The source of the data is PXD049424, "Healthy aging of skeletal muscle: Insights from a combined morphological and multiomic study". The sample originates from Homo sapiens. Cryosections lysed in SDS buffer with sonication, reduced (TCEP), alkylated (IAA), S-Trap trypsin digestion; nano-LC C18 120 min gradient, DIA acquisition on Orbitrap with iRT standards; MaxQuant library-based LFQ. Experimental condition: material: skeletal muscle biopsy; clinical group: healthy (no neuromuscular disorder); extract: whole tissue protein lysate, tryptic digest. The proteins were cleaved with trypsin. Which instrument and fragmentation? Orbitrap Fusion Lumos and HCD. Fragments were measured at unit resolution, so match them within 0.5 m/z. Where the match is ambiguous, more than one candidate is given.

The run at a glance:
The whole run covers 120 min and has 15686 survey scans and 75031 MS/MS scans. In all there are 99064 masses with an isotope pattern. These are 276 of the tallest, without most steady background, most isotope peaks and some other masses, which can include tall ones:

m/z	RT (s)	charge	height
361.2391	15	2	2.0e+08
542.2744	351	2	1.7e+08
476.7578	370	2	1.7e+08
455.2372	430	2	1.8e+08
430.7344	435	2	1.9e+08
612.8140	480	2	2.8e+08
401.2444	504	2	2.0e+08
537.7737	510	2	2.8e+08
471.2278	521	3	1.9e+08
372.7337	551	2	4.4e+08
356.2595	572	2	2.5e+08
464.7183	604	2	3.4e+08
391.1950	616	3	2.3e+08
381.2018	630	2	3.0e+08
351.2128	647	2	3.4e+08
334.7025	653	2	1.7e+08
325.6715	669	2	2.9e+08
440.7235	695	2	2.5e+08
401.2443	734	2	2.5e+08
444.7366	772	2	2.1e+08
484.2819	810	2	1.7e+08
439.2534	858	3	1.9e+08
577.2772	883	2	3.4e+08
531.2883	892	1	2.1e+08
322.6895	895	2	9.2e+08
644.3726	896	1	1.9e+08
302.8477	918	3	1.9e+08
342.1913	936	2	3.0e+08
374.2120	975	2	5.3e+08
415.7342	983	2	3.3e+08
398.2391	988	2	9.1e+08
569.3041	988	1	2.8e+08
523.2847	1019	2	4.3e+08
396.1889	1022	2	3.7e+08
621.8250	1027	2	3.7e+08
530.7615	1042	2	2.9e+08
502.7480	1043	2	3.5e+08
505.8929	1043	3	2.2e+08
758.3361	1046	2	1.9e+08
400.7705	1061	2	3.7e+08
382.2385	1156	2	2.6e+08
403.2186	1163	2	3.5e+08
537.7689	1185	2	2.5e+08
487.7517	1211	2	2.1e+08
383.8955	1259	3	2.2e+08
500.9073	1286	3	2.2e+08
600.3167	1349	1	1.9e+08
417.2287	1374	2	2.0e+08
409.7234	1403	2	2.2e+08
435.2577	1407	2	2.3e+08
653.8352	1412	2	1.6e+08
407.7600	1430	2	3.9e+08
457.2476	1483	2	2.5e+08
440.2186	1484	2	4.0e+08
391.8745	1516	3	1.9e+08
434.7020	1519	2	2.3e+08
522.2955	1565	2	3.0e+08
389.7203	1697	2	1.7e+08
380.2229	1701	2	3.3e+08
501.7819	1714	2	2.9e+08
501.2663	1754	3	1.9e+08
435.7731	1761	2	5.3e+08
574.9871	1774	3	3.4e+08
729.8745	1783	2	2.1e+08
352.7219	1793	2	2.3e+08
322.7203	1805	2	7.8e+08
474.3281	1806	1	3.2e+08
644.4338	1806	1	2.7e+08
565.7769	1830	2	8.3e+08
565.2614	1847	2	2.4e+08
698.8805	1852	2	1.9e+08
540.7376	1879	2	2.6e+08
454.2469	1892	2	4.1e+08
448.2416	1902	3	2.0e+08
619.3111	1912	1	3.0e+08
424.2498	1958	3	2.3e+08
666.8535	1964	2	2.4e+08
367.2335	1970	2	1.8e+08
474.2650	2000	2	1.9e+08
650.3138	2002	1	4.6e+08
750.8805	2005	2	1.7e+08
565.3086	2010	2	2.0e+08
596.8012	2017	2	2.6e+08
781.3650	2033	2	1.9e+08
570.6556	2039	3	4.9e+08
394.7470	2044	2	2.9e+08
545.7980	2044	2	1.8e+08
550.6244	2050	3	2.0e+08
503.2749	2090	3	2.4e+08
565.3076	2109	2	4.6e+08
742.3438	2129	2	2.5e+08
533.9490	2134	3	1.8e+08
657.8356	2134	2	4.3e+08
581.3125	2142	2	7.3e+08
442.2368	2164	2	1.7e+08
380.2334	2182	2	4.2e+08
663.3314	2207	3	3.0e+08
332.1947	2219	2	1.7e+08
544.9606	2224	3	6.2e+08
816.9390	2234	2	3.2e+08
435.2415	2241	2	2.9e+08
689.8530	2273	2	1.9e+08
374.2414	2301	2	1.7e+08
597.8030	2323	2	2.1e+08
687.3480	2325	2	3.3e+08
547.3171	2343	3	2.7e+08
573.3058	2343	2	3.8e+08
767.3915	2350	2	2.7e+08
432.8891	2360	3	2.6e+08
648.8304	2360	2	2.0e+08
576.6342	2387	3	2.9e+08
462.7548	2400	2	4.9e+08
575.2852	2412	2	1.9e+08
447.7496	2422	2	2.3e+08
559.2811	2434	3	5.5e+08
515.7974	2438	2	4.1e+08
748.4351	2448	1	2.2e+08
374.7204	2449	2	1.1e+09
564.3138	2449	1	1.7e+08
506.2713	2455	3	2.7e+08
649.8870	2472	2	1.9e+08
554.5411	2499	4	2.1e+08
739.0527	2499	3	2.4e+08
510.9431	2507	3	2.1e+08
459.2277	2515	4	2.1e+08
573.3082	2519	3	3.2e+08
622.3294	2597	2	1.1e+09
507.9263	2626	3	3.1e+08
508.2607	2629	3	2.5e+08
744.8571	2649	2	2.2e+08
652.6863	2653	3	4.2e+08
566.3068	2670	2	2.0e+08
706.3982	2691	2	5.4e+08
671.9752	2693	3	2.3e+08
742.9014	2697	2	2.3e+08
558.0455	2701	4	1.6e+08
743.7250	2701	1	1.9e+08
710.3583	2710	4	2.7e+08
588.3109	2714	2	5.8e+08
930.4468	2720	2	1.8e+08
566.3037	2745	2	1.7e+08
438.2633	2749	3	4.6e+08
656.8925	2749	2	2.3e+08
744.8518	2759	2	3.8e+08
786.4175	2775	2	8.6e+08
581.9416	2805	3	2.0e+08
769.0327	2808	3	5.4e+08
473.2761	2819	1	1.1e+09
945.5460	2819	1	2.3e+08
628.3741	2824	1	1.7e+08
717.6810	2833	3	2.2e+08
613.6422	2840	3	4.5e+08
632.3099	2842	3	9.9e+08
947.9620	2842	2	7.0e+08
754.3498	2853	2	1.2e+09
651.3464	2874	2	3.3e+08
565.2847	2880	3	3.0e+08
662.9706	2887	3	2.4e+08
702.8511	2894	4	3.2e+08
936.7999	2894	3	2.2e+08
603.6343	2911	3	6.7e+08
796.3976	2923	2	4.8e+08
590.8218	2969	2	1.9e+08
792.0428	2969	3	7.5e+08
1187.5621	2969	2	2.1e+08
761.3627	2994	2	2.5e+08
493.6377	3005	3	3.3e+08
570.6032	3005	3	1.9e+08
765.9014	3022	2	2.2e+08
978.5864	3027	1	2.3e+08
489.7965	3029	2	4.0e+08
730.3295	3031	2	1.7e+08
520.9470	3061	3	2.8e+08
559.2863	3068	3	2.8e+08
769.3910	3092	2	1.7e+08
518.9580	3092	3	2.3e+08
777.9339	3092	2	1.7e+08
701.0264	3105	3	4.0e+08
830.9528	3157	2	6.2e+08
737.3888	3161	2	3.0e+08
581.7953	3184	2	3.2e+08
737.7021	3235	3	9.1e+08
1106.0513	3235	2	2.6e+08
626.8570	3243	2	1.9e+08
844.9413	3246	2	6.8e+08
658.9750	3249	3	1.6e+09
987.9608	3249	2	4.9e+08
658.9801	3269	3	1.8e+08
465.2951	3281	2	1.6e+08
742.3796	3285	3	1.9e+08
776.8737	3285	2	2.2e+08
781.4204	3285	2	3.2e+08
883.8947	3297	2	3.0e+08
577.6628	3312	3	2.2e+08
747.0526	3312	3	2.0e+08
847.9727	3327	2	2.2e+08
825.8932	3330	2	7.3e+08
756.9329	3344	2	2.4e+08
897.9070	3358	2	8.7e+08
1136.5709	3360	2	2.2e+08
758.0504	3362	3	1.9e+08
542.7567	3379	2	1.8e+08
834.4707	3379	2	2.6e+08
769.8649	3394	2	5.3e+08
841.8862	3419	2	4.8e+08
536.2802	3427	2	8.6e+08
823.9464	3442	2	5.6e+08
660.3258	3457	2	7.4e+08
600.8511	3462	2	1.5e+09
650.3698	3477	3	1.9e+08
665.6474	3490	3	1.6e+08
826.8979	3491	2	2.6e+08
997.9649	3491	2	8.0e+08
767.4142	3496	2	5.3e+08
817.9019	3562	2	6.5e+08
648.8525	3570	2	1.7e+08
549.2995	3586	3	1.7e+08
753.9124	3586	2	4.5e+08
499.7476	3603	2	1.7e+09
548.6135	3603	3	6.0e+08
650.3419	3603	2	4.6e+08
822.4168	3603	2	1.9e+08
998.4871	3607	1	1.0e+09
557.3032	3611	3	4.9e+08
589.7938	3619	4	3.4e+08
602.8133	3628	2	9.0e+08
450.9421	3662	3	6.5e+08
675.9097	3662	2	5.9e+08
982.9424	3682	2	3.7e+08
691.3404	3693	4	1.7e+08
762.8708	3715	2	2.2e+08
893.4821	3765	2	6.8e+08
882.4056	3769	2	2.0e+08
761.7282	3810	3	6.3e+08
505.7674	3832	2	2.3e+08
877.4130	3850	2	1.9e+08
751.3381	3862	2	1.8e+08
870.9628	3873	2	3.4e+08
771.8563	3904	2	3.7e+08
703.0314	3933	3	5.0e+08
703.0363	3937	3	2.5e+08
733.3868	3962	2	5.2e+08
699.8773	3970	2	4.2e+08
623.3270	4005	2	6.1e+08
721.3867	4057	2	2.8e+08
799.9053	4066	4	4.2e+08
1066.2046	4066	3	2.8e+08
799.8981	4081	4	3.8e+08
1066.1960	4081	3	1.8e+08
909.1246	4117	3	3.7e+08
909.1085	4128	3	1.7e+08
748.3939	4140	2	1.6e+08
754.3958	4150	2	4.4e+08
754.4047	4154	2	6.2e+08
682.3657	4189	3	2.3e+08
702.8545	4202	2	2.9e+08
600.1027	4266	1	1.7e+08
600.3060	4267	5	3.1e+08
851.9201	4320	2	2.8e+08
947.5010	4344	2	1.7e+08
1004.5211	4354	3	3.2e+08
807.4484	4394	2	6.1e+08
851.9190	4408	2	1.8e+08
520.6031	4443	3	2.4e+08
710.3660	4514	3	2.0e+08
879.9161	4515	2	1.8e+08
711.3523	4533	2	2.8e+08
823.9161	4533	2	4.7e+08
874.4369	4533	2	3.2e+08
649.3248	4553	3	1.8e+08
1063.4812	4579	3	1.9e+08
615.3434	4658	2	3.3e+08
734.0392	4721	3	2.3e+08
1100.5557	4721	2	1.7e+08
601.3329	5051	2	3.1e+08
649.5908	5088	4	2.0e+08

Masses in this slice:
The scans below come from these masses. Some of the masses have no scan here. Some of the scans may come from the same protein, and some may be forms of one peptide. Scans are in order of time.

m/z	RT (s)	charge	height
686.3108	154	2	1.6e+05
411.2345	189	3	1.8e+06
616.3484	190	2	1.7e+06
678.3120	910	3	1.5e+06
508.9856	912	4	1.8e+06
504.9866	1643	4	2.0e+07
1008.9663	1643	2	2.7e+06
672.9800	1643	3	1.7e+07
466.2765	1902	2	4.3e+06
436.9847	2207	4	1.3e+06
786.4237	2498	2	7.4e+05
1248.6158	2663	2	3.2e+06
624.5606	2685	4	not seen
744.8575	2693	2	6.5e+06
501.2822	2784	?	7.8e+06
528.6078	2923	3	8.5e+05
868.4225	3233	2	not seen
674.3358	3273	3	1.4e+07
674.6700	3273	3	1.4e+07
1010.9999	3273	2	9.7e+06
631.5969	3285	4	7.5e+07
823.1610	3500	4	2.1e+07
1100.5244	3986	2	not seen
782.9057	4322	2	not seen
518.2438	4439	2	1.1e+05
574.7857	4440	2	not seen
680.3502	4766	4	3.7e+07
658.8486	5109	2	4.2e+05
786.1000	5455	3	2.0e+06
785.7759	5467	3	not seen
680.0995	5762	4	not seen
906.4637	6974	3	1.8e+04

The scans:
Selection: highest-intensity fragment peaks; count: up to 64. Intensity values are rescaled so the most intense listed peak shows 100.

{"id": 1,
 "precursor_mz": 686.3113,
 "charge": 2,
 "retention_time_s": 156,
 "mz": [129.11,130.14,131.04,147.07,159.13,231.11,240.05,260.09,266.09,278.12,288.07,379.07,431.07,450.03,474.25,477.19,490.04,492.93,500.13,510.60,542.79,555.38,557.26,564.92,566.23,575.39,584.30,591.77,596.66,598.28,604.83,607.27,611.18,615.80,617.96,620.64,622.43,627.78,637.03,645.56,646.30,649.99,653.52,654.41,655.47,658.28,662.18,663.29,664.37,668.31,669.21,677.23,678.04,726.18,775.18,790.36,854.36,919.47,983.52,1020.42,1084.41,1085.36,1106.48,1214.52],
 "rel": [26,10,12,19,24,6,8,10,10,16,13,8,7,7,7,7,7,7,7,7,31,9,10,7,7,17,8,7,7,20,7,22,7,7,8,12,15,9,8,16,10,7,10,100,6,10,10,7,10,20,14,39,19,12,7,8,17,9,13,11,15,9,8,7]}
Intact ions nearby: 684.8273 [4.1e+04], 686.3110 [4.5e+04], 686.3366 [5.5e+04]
Interpreted peaks:
147.07,y1 +K
278.12,y2 +M
379.07,y3 +T
726.18,y6 +EM[Oxidation]A
854.36,y7 +K
983.52,y8 +E
1084.41,y9 +T
542.79,y9 2+
607.27,y10 2+ +E
159.13,b2 +SA
288.07,b3 +E
646.30,b6 +TEK
775.18,b7 +E
129.11,y1-H2O
598.28,y10-H2O 2+
500.13,b5-H2O
131.04,a2
490.04,a5
260.09,a3 or y2-H2O
677.23,prec-H2O 2+
1085.36,y9 isotope
Best hit: SAETEKEM[Oxidation]ATMK
Confidence: 99%
Could also be: none
Source protein: Myosin-2 (MYH2, Q9UKX2) (or a close relative)

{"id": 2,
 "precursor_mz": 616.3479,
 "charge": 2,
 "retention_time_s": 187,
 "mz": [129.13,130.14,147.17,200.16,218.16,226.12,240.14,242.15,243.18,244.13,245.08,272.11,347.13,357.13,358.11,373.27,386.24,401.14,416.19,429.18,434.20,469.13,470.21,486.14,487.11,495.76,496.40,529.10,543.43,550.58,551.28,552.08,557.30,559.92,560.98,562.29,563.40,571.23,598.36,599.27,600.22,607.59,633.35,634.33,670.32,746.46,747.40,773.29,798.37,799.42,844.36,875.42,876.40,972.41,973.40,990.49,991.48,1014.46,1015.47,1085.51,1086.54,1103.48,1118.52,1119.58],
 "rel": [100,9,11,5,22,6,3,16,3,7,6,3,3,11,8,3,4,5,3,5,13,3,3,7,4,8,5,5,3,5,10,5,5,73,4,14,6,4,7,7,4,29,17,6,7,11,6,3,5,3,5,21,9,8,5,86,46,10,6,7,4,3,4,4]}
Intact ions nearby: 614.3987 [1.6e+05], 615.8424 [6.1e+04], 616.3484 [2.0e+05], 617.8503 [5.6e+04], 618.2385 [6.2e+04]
Interpreted peaks:
147.17,y1 +K
218.16,y2 +A
347.13,y3 +E
434.20,y4 +S
562.29,y5 +K
633.35,y6 +A
746.46,y7 +L
875.42,y8 +E
990.49,y9 +D
495.76,y9 2+
1118.52,y10 +K
559.92,y10 2+
242.15,b2 +IK
357.13,b3 +D
486.14,b4 +E
599.27,b5 +L
670.32,b6 +A
798.37,b7 +K
1014.46,b9 +SE
1085.51,b10 +A
129.13,y1-H2O
200.16,y2-H2O
416.19,y4-H2O
972.41,y9-H2O
469.13,b4-NH3
551.28,y10-H2O 2+ or y10-NH3 2+
607.59,prec-H2O 2+
563.40,y5 isotope
634.33,y6 isotope
747.40,y7 isotope
799.42,b7 isotope
876.40,y8 isotope
991.48,y9 isotope
1015.47,b9 isotope
1086.54,b10 isotope
Best hit: IKDELAKSEAK
Confidence: 99%
Could also be: none
Source protein: Myosin-2 (MYH2, Q9UKX2)

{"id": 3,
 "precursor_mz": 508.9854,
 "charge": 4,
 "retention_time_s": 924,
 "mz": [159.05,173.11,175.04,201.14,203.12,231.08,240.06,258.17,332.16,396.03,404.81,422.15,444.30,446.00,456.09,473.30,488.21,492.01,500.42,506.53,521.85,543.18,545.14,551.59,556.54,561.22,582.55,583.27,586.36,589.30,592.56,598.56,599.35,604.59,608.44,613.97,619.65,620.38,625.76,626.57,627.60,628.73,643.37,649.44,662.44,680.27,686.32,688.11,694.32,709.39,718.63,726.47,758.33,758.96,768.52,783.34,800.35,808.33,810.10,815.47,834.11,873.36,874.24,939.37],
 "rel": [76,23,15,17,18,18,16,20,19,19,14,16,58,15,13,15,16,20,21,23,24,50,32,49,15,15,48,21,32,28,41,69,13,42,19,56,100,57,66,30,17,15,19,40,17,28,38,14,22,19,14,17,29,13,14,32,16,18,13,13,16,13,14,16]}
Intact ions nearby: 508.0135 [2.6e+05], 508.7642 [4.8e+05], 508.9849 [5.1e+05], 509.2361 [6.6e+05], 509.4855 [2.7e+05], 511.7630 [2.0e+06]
Compared with scan 1, this peptide measures about 661.30 Da heavier. The peaks in common include that scan's b2. Moved by the same mass, divided by the ion's charge: scan 1's y1 to 808.33 (y6 here), y2 to 939.37 (y7 here), y9 2+ to 873.36 (y14 2+ here).
Interpreted peaks:
422.15,y3 +FQK
680.27,y5 +EE
808.33,y6 +K
404.81,y6 2+
939.37,y7 +M
556.54,y9 2+ +AT
694.32,y11 2+ +EM[Oxidation]
873.36,y14 2+ +TEK
625.76,y15 3+ +E
649.44,y16 3+ +A
159.05,b2 +SA
258.17,y2-NH3
758.33,y12 2+ or b7-NH3
Best hit: SAETEKEM[Oxidation]ATMKEEFQK
Confidence: 90%
Could also be: SAETEKEMATM[Oxidation]KEEFQK (10%)
Source protein: Myosin-2 (MYH2, Q9UKX2) (or a close relative)

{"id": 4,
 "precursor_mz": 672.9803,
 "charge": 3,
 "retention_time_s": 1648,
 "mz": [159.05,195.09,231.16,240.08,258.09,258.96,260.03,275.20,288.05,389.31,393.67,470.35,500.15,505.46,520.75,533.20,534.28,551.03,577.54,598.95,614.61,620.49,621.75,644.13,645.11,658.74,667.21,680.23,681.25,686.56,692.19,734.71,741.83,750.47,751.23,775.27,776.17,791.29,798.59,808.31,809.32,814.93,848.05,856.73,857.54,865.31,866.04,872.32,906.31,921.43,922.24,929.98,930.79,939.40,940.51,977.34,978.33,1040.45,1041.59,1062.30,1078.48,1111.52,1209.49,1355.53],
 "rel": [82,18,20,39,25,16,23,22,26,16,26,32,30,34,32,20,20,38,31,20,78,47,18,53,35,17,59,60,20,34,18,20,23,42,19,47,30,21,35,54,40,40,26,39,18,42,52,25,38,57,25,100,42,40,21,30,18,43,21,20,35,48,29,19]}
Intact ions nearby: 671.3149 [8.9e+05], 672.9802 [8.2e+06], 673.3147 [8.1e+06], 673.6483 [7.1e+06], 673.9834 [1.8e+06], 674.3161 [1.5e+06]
Compared with scan 3, the neutral mass is about 15.99 Da lighter. The peaks in common include that scan's b2, y5, y6 and y7. Moved by the same mass, divided by the ion's charge: scan 3's y11 2+ to 686.56, y14 2+ to 865.31, y15 3+ to 620.49, y16 3+ to 644.13.
Interpreted peaks:
275.20,y2 +QK
680.23,y5 +EEF
808.31,y6 +K
939.40,y7 +M
470.35,y7 2+
1040.45,y8 +T
520.75,y8 2+
1111.52,y9 +A
621.75,y10 2+ +M
686.56,y11 2+ +E
750.47,y12 2+ +K
814.93,y13 2+ +E
865.31,y14 2+ +T
577.54,y14 3+
929.98,y15 2+ +E
620.49,y15 3+
644.13,y16 3+ +A
159.05,b2 +SA
288.05,b3 +E
195.09,b4 2+ +T
775.27,b7 +EKE
906.31,b8 +M
977.34,b9 +A
1078.48,b10 +T
1209.49,b11 +M
798.59,b14 2+ +KEE
872.32,b15 2+ +F
258.09,y2-NH3
533.20,y4-H2O
791.29,y6-NH3
500.15,b5-H2O
260.03,a3
741.83,y12-NH3 2+ or y12-H2O 2+
667.21,prec-H2O 3+
681.25,y5 isotope
776.17,b7 isotope
940.51,y7 isotope
978.33,b9 isotope
1041.59,y8 isotope
Best hit: SAETEKEMATMKEEFQK
Confidence: 99%
Could also be: none
Source protein: Myosin-2 (MYH2, Q9UKX2) (or a close relative)

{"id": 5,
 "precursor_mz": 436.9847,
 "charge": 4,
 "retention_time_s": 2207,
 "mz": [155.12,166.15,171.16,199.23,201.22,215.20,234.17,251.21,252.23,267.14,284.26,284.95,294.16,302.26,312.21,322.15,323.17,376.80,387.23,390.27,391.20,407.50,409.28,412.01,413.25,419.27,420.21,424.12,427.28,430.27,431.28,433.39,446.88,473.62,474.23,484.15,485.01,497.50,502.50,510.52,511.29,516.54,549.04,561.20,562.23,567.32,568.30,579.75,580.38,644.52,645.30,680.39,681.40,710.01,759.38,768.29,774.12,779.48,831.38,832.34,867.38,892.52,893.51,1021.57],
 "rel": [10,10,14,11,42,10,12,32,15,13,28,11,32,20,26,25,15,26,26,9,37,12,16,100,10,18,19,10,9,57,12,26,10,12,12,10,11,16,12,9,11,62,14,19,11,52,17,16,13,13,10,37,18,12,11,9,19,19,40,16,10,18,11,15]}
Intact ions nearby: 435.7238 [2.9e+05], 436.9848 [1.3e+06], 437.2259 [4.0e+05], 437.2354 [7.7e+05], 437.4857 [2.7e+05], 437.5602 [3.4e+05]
Interpreted peaks:
302.26,y2 +LR[Methyl]
430.27,y3 +Q
567.32,y4 +H
680.39,y5 +L
779.48,y6 +V
390.27,y6 2+
892.52,y7 +L
446.88,y7 2+
1021.57,y8 +E
511.29,y8 2+
579.75,y9 2+ +H
644.52,y10 2+ +E
710.01,y11 2+ +M
774.12,y13 2+ +GA
516.54,y13 3+
199.23,b2 +TP
294.16,b6 2+
427.28,b8 2+ +HE
171.16,y1-H2O or a2
284.26,y4 2+ or y2-H2O
431.28,y3 isotope
568.30,y4 isotope
681.40,y5 isotope
893.51,y7 isotope
Best hit: TPGAMEHELVLHQLR[Methyl]
Confidence: 90%
Could also be: none
Source protein: Myosin-2 (MYH2, Q9UKX2) (or a close relative)

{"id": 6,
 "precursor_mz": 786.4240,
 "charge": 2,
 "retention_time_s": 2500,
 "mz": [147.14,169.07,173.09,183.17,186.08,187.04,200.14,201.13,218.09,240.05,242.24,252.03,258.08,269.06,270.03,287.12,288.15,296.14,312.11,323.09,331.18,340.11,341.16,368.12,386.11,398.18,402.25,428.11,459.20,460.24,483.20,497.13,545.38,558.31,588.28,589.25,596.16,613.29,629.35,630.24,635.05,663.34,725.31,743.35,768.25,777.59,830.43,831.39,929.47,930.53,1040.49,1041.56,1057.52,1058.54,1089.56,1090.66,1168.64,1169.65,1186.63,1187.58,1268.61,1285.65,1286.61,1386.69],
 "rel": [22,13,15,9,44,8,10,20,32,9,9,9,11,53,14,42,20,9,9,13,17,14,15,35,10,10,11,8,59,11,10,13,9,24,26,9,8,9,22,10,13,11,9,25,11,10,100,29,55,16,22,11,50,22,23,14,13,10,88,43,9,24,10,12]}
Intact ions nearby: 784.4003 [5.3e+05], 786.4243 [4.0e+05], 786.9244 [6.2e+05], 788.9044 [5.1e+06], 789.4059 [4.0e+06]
Interpreted peaks:
147.14,y1 +K
218.09,y2 +A
331.18,y3 +L
402.25,y4 +A
459.20,y5 +G
558.31,y6 +V
629.35,y7 +A
743.35,y8 +N
830.43,y9 +S
929.47,y10 +V
1057.52,y11 +Q
1186.63,y12 +E
1285.65,y13 +V
1386.69,y14 +T
186.08,b2 +GQ
287.12,b3 +T
386.11,b4 +V
200.14,y2-H2O
201.13,y2-NH3
1040.49,y11-NH3
1268.61,y13-NH3
169.07,b2-NH3
269.06,b3-H2O
368.12,b4-H2O
497.13,b5-H2O
725.31,b7-NH3
777.59,prec-H2O 2+
460.24,y5 isotope
630.24,y7 isotope
831.39,y9 isotope
930.53,y10 isotope
1041.56,y11-NH3 isotope
1058.54,y11 isotope
1187.58,y12 isotope
1286.61,y13 isotope
Best hit: GQTVEQVSNAVGALAK
Confidence: 99%
Could also be: none
Source protein: Myosin-2 (MYH2, Q9UKX2)

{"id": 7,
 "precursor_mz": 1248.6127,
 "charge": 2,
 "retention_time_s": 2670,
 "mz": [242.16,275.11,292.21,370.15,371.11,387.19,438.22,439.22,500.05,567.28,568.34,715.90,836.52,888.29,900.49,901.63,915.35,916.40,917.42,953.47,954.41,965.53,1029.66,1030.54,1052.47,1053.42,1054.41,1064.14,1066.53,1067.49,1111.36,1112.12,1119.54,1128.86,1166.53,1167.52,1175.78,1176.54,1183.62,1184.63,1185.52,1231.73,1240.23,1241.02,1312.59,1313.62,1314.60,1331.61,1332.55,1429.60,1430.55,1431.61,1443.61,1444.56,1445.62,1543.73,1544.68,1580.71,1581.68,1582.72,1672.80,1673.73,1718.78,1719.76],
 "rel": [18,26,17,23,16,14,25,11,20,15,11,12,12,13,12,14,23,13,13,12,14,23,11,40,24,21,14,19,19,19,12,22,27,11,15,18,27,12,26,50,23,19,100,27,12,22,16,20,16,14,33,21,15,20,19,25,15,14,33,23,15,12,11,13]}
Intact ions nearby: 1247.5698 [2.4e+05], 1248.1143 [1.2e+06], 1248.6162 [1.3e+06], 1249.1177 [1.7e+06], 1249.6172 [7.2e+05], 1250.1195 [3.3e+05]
Interpreted peaks:
275.11,y2 +KK
438.22,y3 +Y
567.28,y4 +E
953.47,y7 +EQE
1066.53,y8 +L
1443.61,y11 +MFV
1580.71,y12 +H
242.16,b2 +LQ
370.15,b3 +Q
915.35,b7
1052.47,b8 +H
1183.62,b9 +M
1429.60,b11 +FV
836.52,b13 2+ +LE
900.49,b14 2+ +Q
1029.66,b16 2+ +EE
1313.62,b10-NH3
1312.59,y10 or b10-H2O
1314.60,b10-NH3 isotope
Best hit: LQQFFNHHMFVLEQEEYKK via the M+1 peak
Confidence: 30%
Could also be: LQQFFN[Deamidated]HHMFVLEQEEYKK (30%); LQQFFNHHMFVLEQ[Deamidated]EEYKK (5%)
Source protein: Myosin-2 (MYH2, Q9UKX2) (or a close relative), if the peptide is right

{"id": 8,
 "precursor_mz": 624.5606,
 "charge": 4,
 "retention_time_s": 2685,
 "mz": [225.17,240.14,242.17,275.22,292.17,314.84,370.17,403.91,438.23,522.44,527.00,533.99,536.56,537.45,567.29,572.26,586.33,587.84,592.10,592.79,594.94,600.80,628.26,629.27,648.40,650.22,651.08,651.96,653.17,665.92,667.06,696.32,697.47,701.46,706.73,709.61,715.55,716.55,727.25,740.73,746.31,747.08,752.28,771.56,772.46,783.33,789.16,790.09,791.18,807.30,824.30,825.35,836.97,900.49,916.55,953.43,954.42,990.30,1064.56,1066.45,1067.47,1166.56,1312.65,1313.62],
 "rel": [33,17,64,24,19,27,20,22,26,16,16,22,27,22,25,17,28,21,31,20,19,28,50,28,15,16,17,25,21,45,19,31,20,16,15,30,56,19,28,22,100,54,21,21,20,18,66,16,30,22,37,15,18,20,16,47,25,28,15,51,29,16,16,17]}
Interpreted peaks:
275.22,y2 +KK
438.23,y3 +Y
567.29,y4 +E
696.32,y5 +E
824.30,y6 +Q
953.43,y7 +E
1066.45,y8 +L
533.99,y8 2+
1312.65,y10 +FV
791.18,y12 2+ +HM
916.55,y14 2+ +NH
709.61,y16 3+ +FF
752.28,y17 3+ +Q
242.17,b2 +LQ
370.17,b3 +Q
527.00,b8 2+
592.10,b9 2+ +M
665.92,b10 2+ +F
715.55,b11 2+ +V
900.49,b14 2+ +LEQ
825.35,y6 isotope
954.42,y7 isotope
1067.47,y8 isotope
Best hit: LQQFFNHHMFVLEQEEYKK
Confidence: 99%
Could also be: none
Source protein: Myosin-2 (MYH2, Q9UKX2) (or a close relative)

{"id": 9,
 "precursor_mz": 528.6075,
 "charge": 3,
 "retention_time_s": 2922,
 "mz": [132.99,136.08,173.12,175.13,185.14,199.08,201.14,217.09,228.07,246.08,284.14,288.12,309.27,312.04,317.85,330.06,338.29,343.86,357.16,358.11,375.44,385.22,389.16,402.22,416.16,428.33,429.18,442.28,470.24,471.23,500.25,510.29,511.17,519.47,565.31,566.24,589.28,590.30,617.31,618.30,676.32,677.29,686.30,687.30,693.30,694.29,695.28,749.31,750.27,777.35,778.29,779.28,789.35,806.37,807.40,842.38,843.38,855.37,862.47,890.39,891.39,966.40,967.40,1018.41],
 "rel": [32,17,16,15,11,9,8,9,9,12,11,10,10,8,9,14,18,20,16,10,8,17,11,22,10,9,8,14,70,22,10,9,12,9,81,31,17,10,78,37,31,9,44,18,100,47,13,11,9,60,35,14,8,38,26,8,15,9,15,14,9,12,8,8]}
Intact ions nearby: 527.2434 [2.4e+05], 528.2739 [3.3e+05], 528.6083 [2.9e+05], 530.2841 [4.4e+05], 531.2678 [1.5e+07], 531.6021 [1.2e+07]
Interpreted peaks:
175.13,y1 +R
288.12,y2 +I
402.22,y3 +N
565.31,y4 +Y
693.30,y5 +Q
806.37,y6 +I
966.40,y7 +C[Carbamidomethyl]
357.16,b3 +REA
470.24,b4 +I
617.31,b5 +F
309.27,b5 2+
777.35,b6 +C[Carbamidomethyl]
389.16,b6 2+
890.39,b7 +I
1018.41,b8 +Q
385.22,y3-NH3
676.32,y5-NH3
789.35,y6-NH3
442.28,a4
589.28,a5
136.08,immonium Y
471.23,b4 isotope
566.24,y4 isotope
618.30,b5 isotope
677.29,y5-NH3 isotope
694.29,y5 isotope
778.29,b6 isotope
891.39,b7 isotope
967.40,y7 isotope
Best hit: REAIFC[Carbamidomethyl]IQYNIR via the M+1 peak
Confidence: 45%
Could also be: REAIFC[Carbamidomethyl]IQ[Deamidated]YNIR (45%)
Source protein: Myosin-2 (MYH2, Q9UKX2)

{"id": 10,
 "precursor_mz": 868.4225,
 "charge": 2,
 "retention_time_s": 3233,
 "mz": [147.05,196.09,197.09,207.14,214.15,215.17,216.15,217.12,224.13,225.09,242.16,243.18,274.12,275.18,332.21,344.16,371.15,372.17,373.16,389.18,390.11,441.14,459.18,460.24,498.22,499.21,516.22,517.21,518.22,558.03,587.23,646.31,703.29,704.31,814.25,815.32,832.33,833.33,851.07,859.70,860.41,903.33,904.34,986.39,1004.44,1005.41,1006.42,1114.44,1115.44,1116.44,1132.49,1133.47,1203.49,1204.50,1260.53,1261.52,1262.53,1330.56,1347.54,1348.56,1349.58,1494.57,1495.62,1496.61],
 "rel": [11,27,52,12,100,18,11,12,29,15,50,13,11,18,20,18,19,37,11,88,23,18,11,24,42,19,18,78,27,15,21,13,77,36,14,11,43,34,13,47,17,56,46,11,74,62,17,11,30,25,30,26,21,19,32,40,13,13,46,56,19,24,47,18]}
Interpreted peaks:
147.05,y1 +K
275.18,y3 +GA
332.21,y4 +G
460.24,y6 +AG
517.21,y7 +G
646.31,y8 +E
703.29,y9 +G
832.33,y10 +E
903.33,y11 +A
1004.44,y12 +T
1132.49,y13 +Q
1203.49,y14 +A
1260.53,y15 +G
1347.54,y16 +S
1494.57,y17 +F
242.16,b2 +QL
814.25,y10-H2O
986.39,y12-H2O
1114.44,y13-H2O
224.13,b2-H2O
459.18,b4-NH3
516.22,b5-NH3
587.23,b6-NH3
214.15,a2
371.15,b3-H2O or y5-H2O
372.17,b3-NH3 or y5-NH3
389.18,y5 or b3
1330.56,b14-NH3 or y16-NH3
859.70,prec-H2O 2+
518.22,y7 isotope
704.31,y9 isotope
1133.47,y13 isotope
1204.50,y14 isotope
Best hit: QLFSGAQTAEGEGAGGGAK
Confidence: 90%
Could also be: none
Source protein: Myosin-2 (MYH2, Q9UKX2)

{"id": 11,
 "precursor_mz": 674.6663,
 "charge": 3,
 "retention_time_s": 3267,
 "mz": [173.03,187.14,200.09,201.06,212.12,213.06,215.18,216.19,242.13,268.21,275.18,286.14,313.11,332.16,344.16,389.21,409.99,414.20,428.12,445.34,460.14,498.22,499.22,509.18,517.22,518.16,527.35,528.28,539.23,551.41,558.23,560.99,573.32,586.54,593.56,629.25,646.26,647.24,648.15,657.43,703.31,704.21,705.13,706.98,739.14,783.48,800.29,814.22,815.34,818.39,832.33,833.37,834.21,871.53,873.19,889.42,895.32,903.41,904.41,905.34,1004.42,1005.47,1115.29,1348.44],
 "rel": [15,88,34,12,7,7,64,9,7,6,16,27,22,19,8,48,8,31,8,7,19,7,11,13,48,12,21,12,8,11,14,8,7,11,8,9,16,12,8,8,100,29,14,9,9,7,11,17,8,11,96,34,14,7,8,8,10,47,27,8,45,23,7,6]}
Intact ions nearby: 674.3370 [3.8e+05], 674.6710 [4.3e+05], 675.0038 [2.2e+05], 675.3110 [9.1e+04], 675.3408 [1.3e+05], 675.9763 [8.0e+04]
Relative to scan 10, the neutral mass is about 286.15 Da heavier. Shared peaks include that scan's y4, y6, y7, y8, y9, y10, y11 and y12.
Interpreted peaks:
275.18,y3 +GAK
332.16,y4 +G
389.21,y5 +G
460.14,y6 +A
517.22,y7 +G
646.26,y8 +E
703.31,y9 +G
832.33,y10 +E
903.41,y11 +A
1004.42,y12 +T
1348.44,y16
215.18,b2 +TL
286.14,b3 +A
414.20,b4 +Q
527.35,b5 +L
818.39,b8 +FSG
889.42,b9 +A
445.34,b9 2+
200.09,y2-H2O
499.22,y7-H2O
629.25,y8-NH3
558.23,y13-H2O 2+
268.21,b3-H2O
509.18,b5-H2O
657.43,b6-NH3
871.53,b9-H2O
551.41,b11-H2O 2+
187.14,a2
518.16,y7 isotope
704.21,y9 isotope
833.37,y10 isotope
1005.47,y12 isotope
Best hit: TLAQLFSGAQ[Deamidated]TAEGEGAGGGAK
Confidence: 70%
Could also be: TLAQLFSGAQTAEGEGAGGGAK via the M+1 peak (25%)
Source protein: Myosin-2 (MYH2, Q9UKX2)

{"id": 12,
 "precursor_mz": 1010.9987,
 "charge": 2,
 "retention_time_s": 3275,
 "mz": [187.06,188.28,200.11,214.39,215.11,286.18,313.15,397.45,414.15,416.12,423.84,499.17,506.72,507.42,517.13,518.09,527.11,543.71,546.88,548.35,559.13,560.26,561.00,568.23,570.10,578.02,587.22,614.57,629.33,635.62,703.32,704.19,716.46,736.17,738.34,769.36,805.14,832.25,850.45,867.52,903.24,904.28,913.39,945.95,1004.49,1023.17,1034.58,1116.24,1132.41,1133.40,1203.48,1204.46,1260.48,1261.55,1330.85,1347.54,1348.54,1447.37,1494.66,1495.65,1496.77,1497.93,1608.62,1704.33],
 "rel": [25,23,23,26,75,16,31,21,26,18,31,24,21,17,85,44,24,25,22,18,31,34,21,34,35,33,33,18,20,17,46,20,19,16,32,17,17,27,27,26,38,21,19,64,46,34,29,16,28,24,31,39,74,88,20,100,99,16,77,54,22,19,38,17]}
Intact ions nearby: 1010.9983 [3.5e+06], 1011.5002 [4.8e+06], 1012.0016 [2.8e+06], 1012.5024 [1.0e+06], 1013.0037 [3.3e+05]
Compared with scan 10, the neutral mass is about 285.15 Da heavier. Shared peaks include that scan's y10, y11, y12, y13, y14, y15, y16 and y17. Shifted by that mass: that scan's b2 to 527.11 (b5 here).
Interpreted peaks:
517.13,y7
703.32,y9 +GE
832.25,y10 +E
903.24,y11 +A
1004.49,y12 +T
1132.41,y13 +Q
1203.48,y14 +A
1260.48,y15 +G
1347.54,y16 +S
1494.66,y17 +F
215.11,b2 +TL
286.18,b3 +A
414.15,b4 +Q
527.11,b5 +L
200.11,y2-H2O
187.06,a2
499.17,y7-H2O or a5
704.19,y9 isotope
904.28,y11 isotope
1133.40,y13 isotope
1348.54,y16 isotope
1495.65,y17 isotope
Best hit: TLAQLFSGAQTAEGEGAGGGAK
Confidence: 99%
Could also be: none
Source protein: Myosin-2 (MYH2, Q9UKX2)

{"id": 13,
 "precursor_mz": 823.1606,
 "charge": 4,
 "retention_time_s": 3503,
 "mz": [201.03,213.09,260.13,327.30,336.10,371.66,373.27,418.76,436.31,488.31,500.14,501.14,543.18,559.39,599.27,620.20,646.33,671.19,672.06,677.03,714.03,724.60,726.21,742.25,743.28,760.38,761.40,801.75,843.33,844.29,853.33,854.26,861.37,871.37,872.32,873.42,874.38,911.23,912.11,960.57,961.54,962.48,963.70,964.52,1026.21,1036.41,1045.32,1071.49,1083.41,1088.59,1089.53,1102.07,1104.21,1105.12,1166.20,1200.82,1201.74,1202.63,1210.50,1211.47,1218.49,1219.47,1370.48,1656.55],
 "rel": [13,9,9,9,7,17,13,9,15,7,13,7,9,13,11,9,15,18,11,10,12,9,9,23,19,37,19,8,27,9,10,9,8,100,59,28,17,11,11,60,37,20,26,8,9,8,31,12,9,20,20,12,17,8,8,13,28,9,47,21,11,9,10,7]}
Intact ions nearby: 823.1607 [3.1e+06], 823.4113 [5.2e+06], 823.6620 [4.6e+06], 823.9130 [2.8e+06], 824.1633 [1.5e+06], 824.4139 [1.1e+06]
Interpreted peaks:
260.13,y2 +LK
373.27,y3 +L
488.31,y4 +D
559.39,y5 +A
646.33,y6 +S
760.38,y7 +N
873.42,y8 +L
1088.59,y10 +QS
1104.21,y21 2+
1210.50,y23 2+ +PD
543.18,b4
671.19,b5 +Q
336.10,b5 2+
742.25,b6 +A
371.66,b6 2+
871.37,b7 +E
436.31,b7 2+
1083.41,b9 +PD
1370.48,b12 +GTE
963.70,b18 2+
1045.32,b19 2+ +Y
1071.49,y10-NH3
853.33,b7-H2O
843.33,a7
911.23,y17 2+ or b25 3+
960.57,y9 or y18 2+
1201.74,y11 or y23-NH3 2+
761.40,y7 isotope
872.32,b7 isotope
874.38,y8 isotope
Best hit: QREEQAEPDGTEVADKAAYLQSLNSADLLK
Confidence: 99%
Could also be: none
Source protein: Myosin-2 (MYH2, Q9UKX2) (or a close relative)

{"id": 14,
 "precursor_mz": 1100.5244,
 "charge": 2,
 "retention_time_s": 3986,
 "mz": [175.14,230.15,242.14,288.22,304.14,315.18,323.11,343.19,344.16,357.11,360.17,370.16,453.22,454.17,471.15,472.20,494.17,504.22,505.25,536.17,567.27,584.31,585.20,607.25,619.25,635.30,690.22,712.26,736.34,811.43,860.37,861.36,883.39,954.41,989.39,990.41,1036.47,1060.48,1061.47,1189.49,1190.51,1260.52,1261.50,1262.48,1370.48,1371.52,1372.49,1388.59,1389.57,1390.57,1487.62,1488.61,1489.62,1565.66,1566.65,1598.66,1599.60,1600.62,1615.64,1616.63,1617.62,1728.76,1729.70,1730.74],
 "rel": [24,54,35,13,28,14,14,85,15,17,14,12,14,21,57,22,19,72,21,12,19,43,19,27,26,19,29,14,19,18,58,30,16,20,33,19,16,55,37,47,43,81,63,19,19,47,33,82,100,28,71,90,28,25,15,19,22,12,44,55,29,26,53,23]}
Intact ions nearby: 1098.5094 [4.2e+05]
Interpreted peaks:
175.14,y1 +R
304.14,y2 +E
504.22,y4 +AE
619.25,y5 +D
690.22,y6 +A
860.37,y8 +GL
989.39,y9 +E
1060.48,y10 +A
1189.49,y11 +E
1260.52,y12 +A
1389.57,y13 +Q[Deamidated]
1488.61,y14 +V
1616.63,y15 +Q
1729.70,y16 +L
230.15,b2 +ND
343.19,b3 +L
471.15,b4 +Q
584.31,b5 +L
712.26,b6 +Q
811.43,b7 +V
1598.66,y15-H2O
1599.60,y15-NH3
453.22,b4-H2O
454.17,b4-NH3
567.27,b5-NH3
315.18,a3
472.20,b4 isotope
505.25,y4 isotope
585.20,b5 isotope
861.36,y8 isotope
990.41,y9 isotope
1061.47,y10 isotope
1190.51,y11 isotope
1261.50,y12 isotope
1390.57,y13 isotope
1489.62,y14 isotope
1600.62,y15-NH3 isotope
1617.62,y15 isotope
1730.74,y16 isotope
Best hit: NDLQLQVQ[Deamidated]AEAEGLADAEER
Confidence: 60%
Could also be: NDLQLQVQAEAEGLADAEER via the M+1 peak (30%)
Source protein: Myosin-2 (MYH2, Q9UKX2)

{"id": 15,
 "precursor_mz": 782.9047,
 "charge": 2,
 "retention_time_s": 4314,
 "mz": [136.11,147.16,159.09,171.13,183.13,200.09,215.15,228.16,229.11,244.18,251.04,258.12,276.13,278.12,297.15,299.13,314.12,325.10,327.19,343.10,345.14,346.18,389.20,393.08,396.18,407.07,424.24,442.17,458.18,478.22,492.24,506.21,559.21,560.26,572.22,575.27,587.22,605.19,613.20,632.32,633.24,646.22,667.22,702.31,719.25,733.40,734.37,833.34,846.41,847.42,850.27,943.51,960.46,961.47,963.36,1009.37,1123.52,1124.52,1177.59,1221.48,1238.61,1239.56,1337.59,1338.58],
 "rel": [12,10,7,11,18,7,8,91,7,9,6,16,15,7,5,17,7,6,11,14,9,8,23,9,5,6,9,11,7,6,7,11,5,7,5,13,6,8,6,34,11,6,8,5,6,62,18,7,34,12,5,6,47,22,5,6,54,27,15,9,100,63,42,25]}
Interpreted peaks:
147.16,y1 +K
276.13,y2 +E
389.20,y3 +L
575.27,y4 +W
632.32,y5 +G
733.40,y6 +T
846.41,y7 +I
960.46,y8 +N
1123.52,y9 +Y
1238.61,y10 +D
1337.59,y11 +V
228.16,b3 +AGV
327.19,b4 +V
442.17,b5 +D
605.19,b6 +Y
719.25,b7 +N
258.12,y2-H2O
943.51,y8-NH3
1221.48,y10-NH3
587.22,b6-H2O
702.31,b7-NH3
200.09,a3
299.13,a4
136.11,immonium Y
159.09,immonium W
633.24,y5 isotope
734.37,y6 isotope
847.42,y7 isotope
961.47,y8 isotope
1124.52,y9 isotope
1239.56,y10 isotope
1338.58,y11 isotope
Best hit: AGVVDYNITGWLEK
Confidence: 99%
Could also be: none
Source protein: Myosin-2 (MYH2, Q9UKX2)

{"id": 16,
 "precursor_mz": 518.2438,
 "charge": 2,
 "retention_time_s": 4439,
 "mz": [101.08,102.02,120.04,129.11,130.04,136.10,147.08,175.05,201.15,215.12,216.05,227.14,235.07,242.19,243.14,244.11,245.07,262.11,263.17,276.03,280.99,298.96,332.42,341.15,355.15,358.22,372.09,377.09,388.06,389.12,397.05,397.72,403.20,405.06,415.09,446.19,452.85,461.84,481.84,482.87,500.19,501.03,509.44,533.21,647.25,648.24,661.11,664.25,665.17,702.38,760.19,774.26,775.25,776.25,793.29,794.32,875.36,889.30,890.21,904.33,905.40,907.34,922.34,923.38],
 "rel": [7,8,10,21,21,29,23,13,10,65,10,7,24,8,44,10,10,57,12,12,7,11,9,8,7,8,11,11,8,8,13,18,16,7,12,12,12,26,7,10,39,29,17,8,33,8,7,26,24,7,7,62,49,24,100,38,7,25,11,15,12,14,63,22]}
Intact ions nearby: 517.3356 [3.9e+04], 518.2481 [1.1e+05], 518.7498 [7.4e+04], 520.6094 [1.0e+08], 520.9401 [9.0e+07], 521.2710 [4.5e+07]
Interpreted peaks:
147.08,y1 +K
262.11,y2 +D
377.09,y3 +D
533.21,y4 +R
664.25,y5 +M
793.29,y6 +E
922.34,y7 +E
461.84,y7 2+
243.14,b2 +LE
372.09,b3 +E
774.26,b6 +MRD
889.30,b7 +D
129.11,y1-H2O
130.04,y1-NH3
245.07,y2-NH3
647.25,y5-NH3
904.33,y7-H2O
355.15,b3-NH3
215.12,a2
509.44,prec-H2O 2+
648.24,y5-NH3 isotope
794.32,y6 isotope
890.21,b7 isotope
923.38,y7 isotope
Best hit: LEEMRDDK
Confidence: 99%
Could also be: none
Source protein: Myosin-2 (MYH2, Q9UKX2)

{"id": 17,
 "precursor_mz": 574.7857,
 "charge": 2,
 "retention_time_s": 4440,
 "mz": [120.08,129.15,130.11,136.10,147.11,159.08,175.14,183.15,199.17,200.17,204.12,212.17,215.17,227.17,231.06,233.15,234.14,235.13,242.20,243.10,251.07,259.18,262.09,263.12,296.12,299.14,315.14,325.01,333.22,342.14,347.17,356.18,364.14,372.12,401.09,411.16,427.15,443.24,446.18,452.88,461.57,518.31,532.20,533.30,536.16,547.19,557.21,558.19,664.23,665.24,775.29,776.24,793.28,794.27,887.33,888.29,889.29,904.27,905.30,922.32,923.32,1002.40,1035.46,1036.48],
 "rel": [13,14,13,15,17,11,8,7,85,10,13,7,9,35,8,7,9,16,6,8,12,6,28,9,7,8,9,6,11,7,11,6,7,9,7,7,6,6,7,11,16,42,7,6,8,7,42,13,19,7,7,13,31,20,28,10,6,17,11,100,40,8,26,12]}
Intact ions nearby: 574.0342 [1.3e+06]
Relative to scan 16, the neutral mass is about 113.08 Da heavier. Shared peaks include that scan's y1, y2, y5, y6, y7 and y7 2+. Shifted by that mass: scan 16's b2 to 356.18 (b3 here), b6 to 887.33 (b7 here), b7 to 1002.40 (b8 here).
Interpreted peaks:
147.11,y1 +K
262.09,y2 +D
664.23,y5 +MRD
793.28,y6 +E
922.32,y7 +E
461.57,y7 2+
1035.46,y8 +L
518.31,y8 2+
227.17,b2 +LL
356.18,b3 +E
887.33,b7
1002.40,b8 +D
129.15,y1-H2O
775.29,y6-H2O
776.24,y6-NH3
199.17,a2
665.24,y5 isotope
794.27,y6 isotope
888.29,b7 isotope
923.32,y7 isotope
1036.48,y8 isotope
Best hit: LLEEMRDDK
Confidence: 99%
Could also be: none
Source protein: Myosin-2 (MYH2, Q9UKX2)

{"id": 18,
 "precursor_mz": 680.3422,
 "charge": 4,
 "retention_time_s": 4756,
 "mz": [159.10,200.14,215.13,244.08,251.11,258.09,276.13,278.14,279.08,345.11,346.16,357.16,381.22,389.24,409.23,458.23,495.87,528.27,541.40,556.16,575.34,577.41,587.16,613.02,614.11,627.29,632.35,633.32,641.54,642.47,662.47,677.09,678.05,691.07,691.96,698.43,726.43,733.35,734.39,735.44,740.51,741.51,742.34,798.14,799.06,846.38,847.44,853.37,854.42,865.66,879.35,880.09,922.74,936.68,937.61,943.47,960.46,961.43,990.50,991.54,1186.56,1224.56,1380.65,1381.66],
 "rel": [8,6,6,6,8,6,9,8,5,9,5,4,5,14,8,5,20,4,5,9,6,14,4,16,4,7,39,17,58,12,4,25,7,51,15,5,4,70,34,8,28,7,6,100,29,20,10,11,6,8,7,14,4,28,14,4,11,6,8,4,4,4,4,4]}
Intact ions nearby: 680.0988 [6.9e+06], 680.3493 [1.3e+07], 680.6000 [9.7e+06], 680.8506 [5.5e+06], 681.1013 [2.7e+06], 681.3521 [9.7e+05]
Compared with scan 15, this peptide measures about 1153.54 Da heavier. The peaks in common include scan 15's y2, y3, y4, y5, y6 and y7.
Interpreted peaks:
276.13,y2 +EK
389.24,y3 +L
575.34,y4 +W
632.35,y5 +G
733.35,y6 +T
846.38,y7 +I
409.23,b4
556.16,b5 +F
627.29,b6 +A
853.37,b8 +LI
990.50,b9 +H
495.87,b9 2+
577.41,b10 2+ +Y
1224.56,b11 +A
613.02,b11 2+
641.54,b12 2+ +G
1380.65,b13 +V
691.07,b13 2+
740.51,b14 2+ +V
798.14,b15 2+ +D
879.35,b16 2+ +Y
936.68,b17 2+ +N[Deamidated]
258.09,y2-H2O
943.47,y8-H2O
244.08,a3
528.27,a5
159.10,immonium W
633.32,y5 isotope
734.39,y6 isotope
847.44,y7 isotope
854.42,b8 isotope
991.54,b9 isotope
Best hit: AEAHFALIHYAGVVDYN[Deamidated]ITGWLEK
Confidence: 75%
Could also be: AEAHFALIHYAGVVDYNITGWLEK via the M+1 peak (10%)
Source protein: Myosin-2 (MYH2, Q9UKX2)

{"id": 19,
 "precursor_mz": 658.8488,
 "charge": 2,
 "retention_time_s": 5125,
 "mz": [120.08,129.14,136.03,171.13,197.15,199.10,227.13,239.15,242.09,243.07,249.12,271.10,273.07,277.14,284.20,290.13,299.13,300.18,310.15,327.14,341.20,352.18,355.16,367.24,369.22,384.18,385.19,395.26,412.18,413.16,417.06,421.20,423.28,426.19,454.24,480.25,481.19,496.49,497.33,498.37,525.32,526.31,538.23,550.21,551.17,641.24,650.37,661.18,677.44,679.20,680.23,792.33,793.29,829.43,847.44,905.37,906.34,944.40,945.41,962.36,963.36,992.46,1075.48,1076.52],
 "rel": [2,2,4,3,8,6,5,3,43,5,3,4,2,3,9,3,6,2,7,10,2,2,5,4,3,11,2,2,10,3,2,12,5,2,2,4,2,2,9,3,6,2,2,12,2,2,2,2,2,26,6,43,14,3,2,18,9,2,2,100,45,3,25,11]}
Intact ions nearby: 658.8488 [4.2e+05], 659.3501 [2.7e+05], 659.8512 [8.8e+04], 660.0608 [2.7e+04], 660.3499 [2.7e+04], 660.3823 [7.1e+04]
Interpreted peaks:
290.13,y2 +RD
421.20,y3 +M
550.21,y4 +E
679.20,y5 +E
792.33,y6 +L
905.37,y7 +L
962.36,y8 +G
1075.48,y9 +L
129.14,b2 +AG
242.09,b3 +L
355.16,b4 +L
412.18,b5 +G
525.32,b6 +L
273.07,y2-NH3
661.18,y5-H2O
944.40,y8-H2O
327.14,a4
384.18,a5
497.33,a6
413.16,b5 isotope
526.31,b6 isotope
551.17,y4 isotope
680.23,y5 isotope
793.29,y6 isotope
906.34,y7 isotope
963.36,y8 isotope
1076.52,y9 isotope
Best hit: AGLLGLLEEMRD
Confidence: 99%
Could also be: none
Source protein: Myosin-2 (MYH2, Q9UKX2) (or a close relative)

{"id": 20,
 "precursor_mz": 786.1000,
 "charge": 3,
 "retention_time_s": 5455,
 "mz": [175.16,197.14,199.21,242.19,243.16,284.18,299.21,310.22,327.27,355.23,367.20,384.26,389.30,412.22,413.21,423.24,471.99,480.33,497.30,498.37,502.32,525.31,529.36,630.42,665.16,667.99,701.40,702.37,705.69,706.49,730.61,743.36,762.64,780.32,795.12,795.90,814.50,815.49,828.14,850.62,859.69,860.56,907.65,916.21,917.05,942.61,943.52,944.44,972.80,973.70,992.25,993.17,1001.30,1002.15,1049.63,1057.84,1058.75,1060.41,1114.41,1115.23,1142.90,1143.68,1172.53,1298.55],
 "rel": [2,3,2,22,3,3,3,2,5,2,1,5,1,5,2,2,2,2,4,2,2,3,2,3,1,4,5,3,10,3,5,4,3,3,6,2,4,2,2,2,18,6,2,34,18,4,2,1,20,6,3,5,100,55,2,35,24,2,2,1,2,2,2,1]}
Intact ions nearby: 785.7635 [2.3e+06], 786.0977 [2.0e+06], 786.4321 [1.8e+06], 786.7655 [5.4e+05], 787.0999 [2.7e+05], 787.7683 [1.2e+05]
Relative to scan 19, the neutral mass is about 1039.60 Da heavier. Recurring here: scan 19's b3, b4, b5 and b6.
Interpreted peaks:
502.32,y4
630.42,y5 +Q
701.40,y6 +A
814.50,y7 +L
942.61,y8 +K
859.69,y14 2+
916.21,y15 2+ +L
972.80,y16 2+ +L
1001.30,y17 2+ +G
705.69,y18 3+ +L
242.19,b3 +AGL
355.23,b4 +L
412.22,b5 +G
525.31,b6 +L
907.65,y15-H2O 2+
327.27,a4
497.30,a6
1057.84,y18 2+ or y9
413.21,b5 isotope
702.37,y6 isotope
815.49,y7 isotope
943.52,y8 isotope
Best hit: AGLLGLLEEMR[Deamidated]DDKLAQLITR
Confidence: 55%
Could also be: AGLLGLLEEMRDDKLAQLITR via the M+1 peak (25%)
Source protein: Myosin-2 (MYH2, Q9UKX2), if the peptide is right

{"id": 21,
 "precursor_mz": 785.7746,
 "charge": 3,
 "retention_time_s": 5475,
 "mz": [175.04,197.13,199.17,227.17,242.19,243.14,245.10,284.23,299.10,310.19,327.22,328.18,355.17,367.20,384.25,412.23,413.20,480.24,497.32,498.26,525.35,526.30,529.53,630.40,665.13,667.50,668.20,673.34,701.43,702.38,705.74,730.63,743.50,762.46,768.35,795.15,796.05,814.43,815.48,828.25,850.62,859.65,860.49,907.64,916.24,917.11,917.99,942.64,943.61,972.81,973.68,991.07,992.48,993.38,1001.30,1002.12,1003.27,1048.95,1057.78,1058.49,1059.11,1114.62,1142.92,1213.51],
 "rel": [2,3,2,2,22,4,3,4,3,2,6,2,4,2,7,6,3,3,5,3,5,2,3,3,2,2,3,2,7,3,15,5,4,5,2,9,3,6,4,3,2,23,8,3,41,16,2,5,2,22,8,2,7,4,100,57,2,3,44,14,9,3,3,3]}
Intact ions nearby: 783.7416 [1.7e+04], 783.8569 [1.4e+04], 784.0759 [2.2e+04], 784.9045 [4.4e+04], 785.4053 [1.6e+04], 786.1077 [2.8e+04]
Relative to scan 19, this peptide measures about 1038.62 Da heavier. Shared peaks include scan 19's b3, b4, b5 and b6.
Interpreted peaks:
175.04,y1 +R
630.40,y5
701.43,y6 +A
814.43,y7 +L
942.64,y8 +K
665.13,y11 2+ +RDD
730.63,y12 2+ +M
795.15,y13 2+ +E
859.65,y14 2+ +E
916.24,y15 2+ +L
972.81,y16 2+ +L
1001.30,y17 2+ +G
705.74,y18 3+ +L
242.19,b3 +AGL
355.17,b4 +L
412.23,b5 +G
525.35,b6 +L
1057.78,y18 2+ or y9
526.30,b6 isotope
702.38,y6 isotope
815.48,y7 isotope
943.61,y8 isotope
Best hit: AGLLGLLEEMRDDKLAQLITR
Confidence: 99%
Could also be: none
Source protein: Myosin-2 (MYH2, Q9UKX2)

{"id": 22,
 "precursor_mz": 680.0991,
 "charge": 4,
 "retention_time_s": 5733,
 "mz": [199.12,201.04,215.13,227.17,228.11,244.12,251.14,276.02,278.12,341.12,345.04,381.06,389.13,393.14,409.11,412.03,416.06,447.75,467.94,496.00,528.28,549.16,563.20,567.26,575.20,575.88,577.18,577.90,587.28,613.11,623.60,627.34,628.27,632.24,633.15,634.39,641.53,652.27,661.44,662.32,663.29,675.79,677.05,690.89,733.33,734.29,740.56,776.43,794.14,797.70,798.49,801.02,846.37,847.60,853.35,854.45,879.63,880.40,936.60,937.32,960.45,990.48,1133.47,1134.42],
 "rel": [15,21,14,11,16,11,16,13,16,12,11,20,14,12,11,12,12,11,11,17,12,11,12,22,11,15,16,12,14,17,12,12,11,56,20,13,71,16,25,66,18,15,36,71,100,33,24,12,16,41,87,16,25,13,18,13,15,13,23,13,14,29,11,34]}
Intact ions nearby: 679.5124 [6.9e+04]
Against scan 15, the neutral mass is about 1152.57 Da heavier. The peaks in common include scan 15's y2, y3, y4, y5, y6, y7 and y8.
Interpreted peaks:
276.02,y2 +EK
389.13,y3 +L
575.20,y4 +W
632.24,y5 +G
733.33,y6 +T
846.37,y7 +I
960.45,y8 +N
201.04,b2 +AE
409.11,b4 +AH
627.34,b6 +FA
853.35,b8 +LI
990.48,b9 +H
496.00,b9 2+
641.53,b12 2+ +YAG
690.89,b13 2+ +V
740.56,b14 2+ +V
797.70,b15 2+ +D
879.63,b16 2+ +Y
936.60,b17 2+ +N
662.32,b18 3+ +I
244.12,a3
675.79,prec-H2O 4+
633.15,y5 isotope
734.29,y6 isotope
854.45,b8 isotope
Best hit: AEAHFALIHYAGVVDYNITGWLEK
Confidence: 99%
Could also be: none
Source protein: Myosin-2 (MYH2, Q9UKX2)

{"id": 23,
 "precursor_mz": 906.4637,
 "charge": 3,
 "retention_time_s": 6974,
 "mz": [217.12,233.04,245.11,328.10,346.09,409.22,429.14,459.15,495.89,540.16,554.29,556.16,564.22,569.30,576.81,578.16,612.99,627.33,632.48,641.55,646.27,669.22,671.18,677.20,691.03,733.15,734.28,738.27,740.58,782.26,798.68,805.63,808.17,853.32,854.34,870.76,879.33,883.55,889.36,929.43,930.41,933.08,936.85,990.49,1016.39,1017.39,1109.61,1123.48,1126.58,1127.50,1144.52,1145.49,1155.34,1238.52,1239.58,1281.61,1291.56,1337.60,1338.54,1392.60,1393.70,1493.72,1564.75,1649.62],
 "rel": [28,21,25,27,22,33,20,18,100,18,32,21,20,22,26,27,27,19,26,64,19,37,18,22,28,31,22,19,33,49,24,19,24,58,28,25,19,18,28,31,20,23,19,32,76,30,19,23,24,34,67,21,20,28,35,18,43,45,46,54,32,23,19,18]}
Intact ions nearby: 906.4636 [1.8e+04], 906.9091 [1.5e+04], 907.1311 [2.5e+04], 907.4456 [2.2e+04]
The same neutral mass as scan 22, in a different charge state, but 21 min later. The peaks in common include that scan's b9, b9 2+, b12 2+, b13 2+, b14 2+, b16 2+, b17 2+ and y6.
Interpreted peaks:
733.15,y6
1123.48,y9 +YNI
1238.52,y10 +D
1337.60,y11 +V
669.22,y11 2+
1493.72,y13 +GV
1564.75,y14 +A
933.08,y16 2+ +HY
1155.34,y20 2+
409.22,b4
556.16,b5 +F
627.33,b6 +A
853.32,b8 +LI
990.49,b9 +H
495.89,b9 2+
612.99,b11 2+ +YA
1281.61,b12 +G
641.55,b12 2+
691.03,b13 2+ +V
740.58,b14 2+ +V
879.33,b16 2+ +DY
936.85,b17 2+ +N
738.27,y13-H2O 2+
632.48,b12-H2O 2+ or y5
854.34,b8 isotope
1338.54,y11 isotope
Best hit: AEAHFALIHYAGVVDYNITGWLEK
Confidence: 99%
Could also be: none
Source protein: Myosin-2 (MYH2, Q9UKX2)

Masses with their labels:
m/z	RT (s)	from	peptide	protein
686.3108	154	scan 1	SAETEKEM[Oxidation]ATMK	MYH2 (or a close relative)
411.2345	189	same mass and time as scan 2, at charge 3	IKDELAKSEAK	MYH2
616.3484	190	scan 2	IKDELAKSEAK	MYH2
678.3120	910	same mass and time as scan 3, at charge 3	SAETEKEM[Oxidation]ATMKEEFQK (site uncertain)	MYH2 (or a close relative)
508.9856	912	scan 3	SAETEKEM[Oxidation]ATMKEEFQK (site uncertain)	MYH2 (or a close relative)
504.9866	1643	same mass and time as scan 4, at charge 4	SAETEKEMATMKEEFQK	MYH2 (or a close relative)
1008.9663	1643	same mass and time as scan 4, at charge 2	SAETEKEMATMKEEFQK	MYH2 (or a close relative)
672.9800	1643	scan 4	SAETEKEMATMKEEFQK	MYH2 (or a close relative)
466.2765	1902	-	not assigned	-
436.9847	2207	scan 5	TPGAMEHELVLHQLR[Methyl]	MYH2 (or a close relative)
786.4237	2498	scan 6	GQTVEQVSNAVGALAK	MYH2
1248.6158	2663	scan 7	LQQFFNHHMFVLEQEEYKK via the M+1 peak (only a guess)	MYH2 (or a close relative), if the peptide is right
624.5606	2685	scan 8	LQQFFNHHMFVLEQEEYKK	MYH2 (or a close relative)
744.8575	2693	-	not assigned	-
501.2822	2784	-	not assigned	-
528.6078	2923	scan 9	REAIFC[Carbamidomethyl]IQYNIR via the M+1 peak (uncertain)	MYH2
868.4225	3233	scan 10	QLFSGAQTAEGEGAGGGAK	MYH2
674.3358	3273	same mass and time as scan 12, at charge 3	TLAQLFSGAQTAEGEGAGGGAK	MYH2
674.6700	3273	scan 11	TLAQLFSGAQ[Deamidated]TAEGEGAGGGAK (uncertain)	MYH2
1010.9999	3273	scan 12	TLAQLFSGAQTAEGEGAGGGAK	MYH2
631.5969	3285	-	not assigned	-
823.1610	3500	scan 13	QREEQAEPDGTEVADKAAYLQSLNSADLLK	MYH2 (or a close relative)
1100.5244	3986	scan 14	NDLQLQVQ[Deamidated]AEAEGLADAEER (uncertain)	MYH2
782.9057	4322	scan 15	AGVVDYNITGWLEK	MYH2
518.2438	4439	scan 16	LEEMRDDK	MYH2
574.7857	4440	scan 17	LLEEMRDDK	MYH2
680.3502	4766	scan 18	AEAHFALIHYAGVVDYN[Deamidated]ITGWLEK (uncertain)	MYH2
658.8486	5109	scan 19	AGLLGLLEEMRD	MYH2 (or a close relative)
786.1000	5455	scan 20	AGLLGLLEEMR[Deamidated]DDKLAQLITR (uncertain)	MYH2, if the peptide is right
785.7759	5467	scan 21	AGLLGLLEEMRDDKLAQLITR	MYH2
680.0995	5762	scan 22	AEAHFALIHYAGVVDYNITGWLEK	MYH2
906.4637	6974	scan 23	AEAHFALIHYAGVVDYNITGWLEK	MYH2

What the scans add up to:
- Scans 1, 2, 3, 4, 5, 6, 8, 9, 10, 11, 12, 13, 14, 15, 16, 17, 18, 19, 21, 22 and 23: 17 peptides of Myosin-2 (MYH2, Q9UKX2). These scans cover residues 371-400, 417-432, 488-506, 576-599, 619-640, 686-700, 773-793, 814-825, 848-875 and 891-910 of its 1941 residues. 6 of the peptides could also come from a close relative. Scans 7 and 20 may belong here too.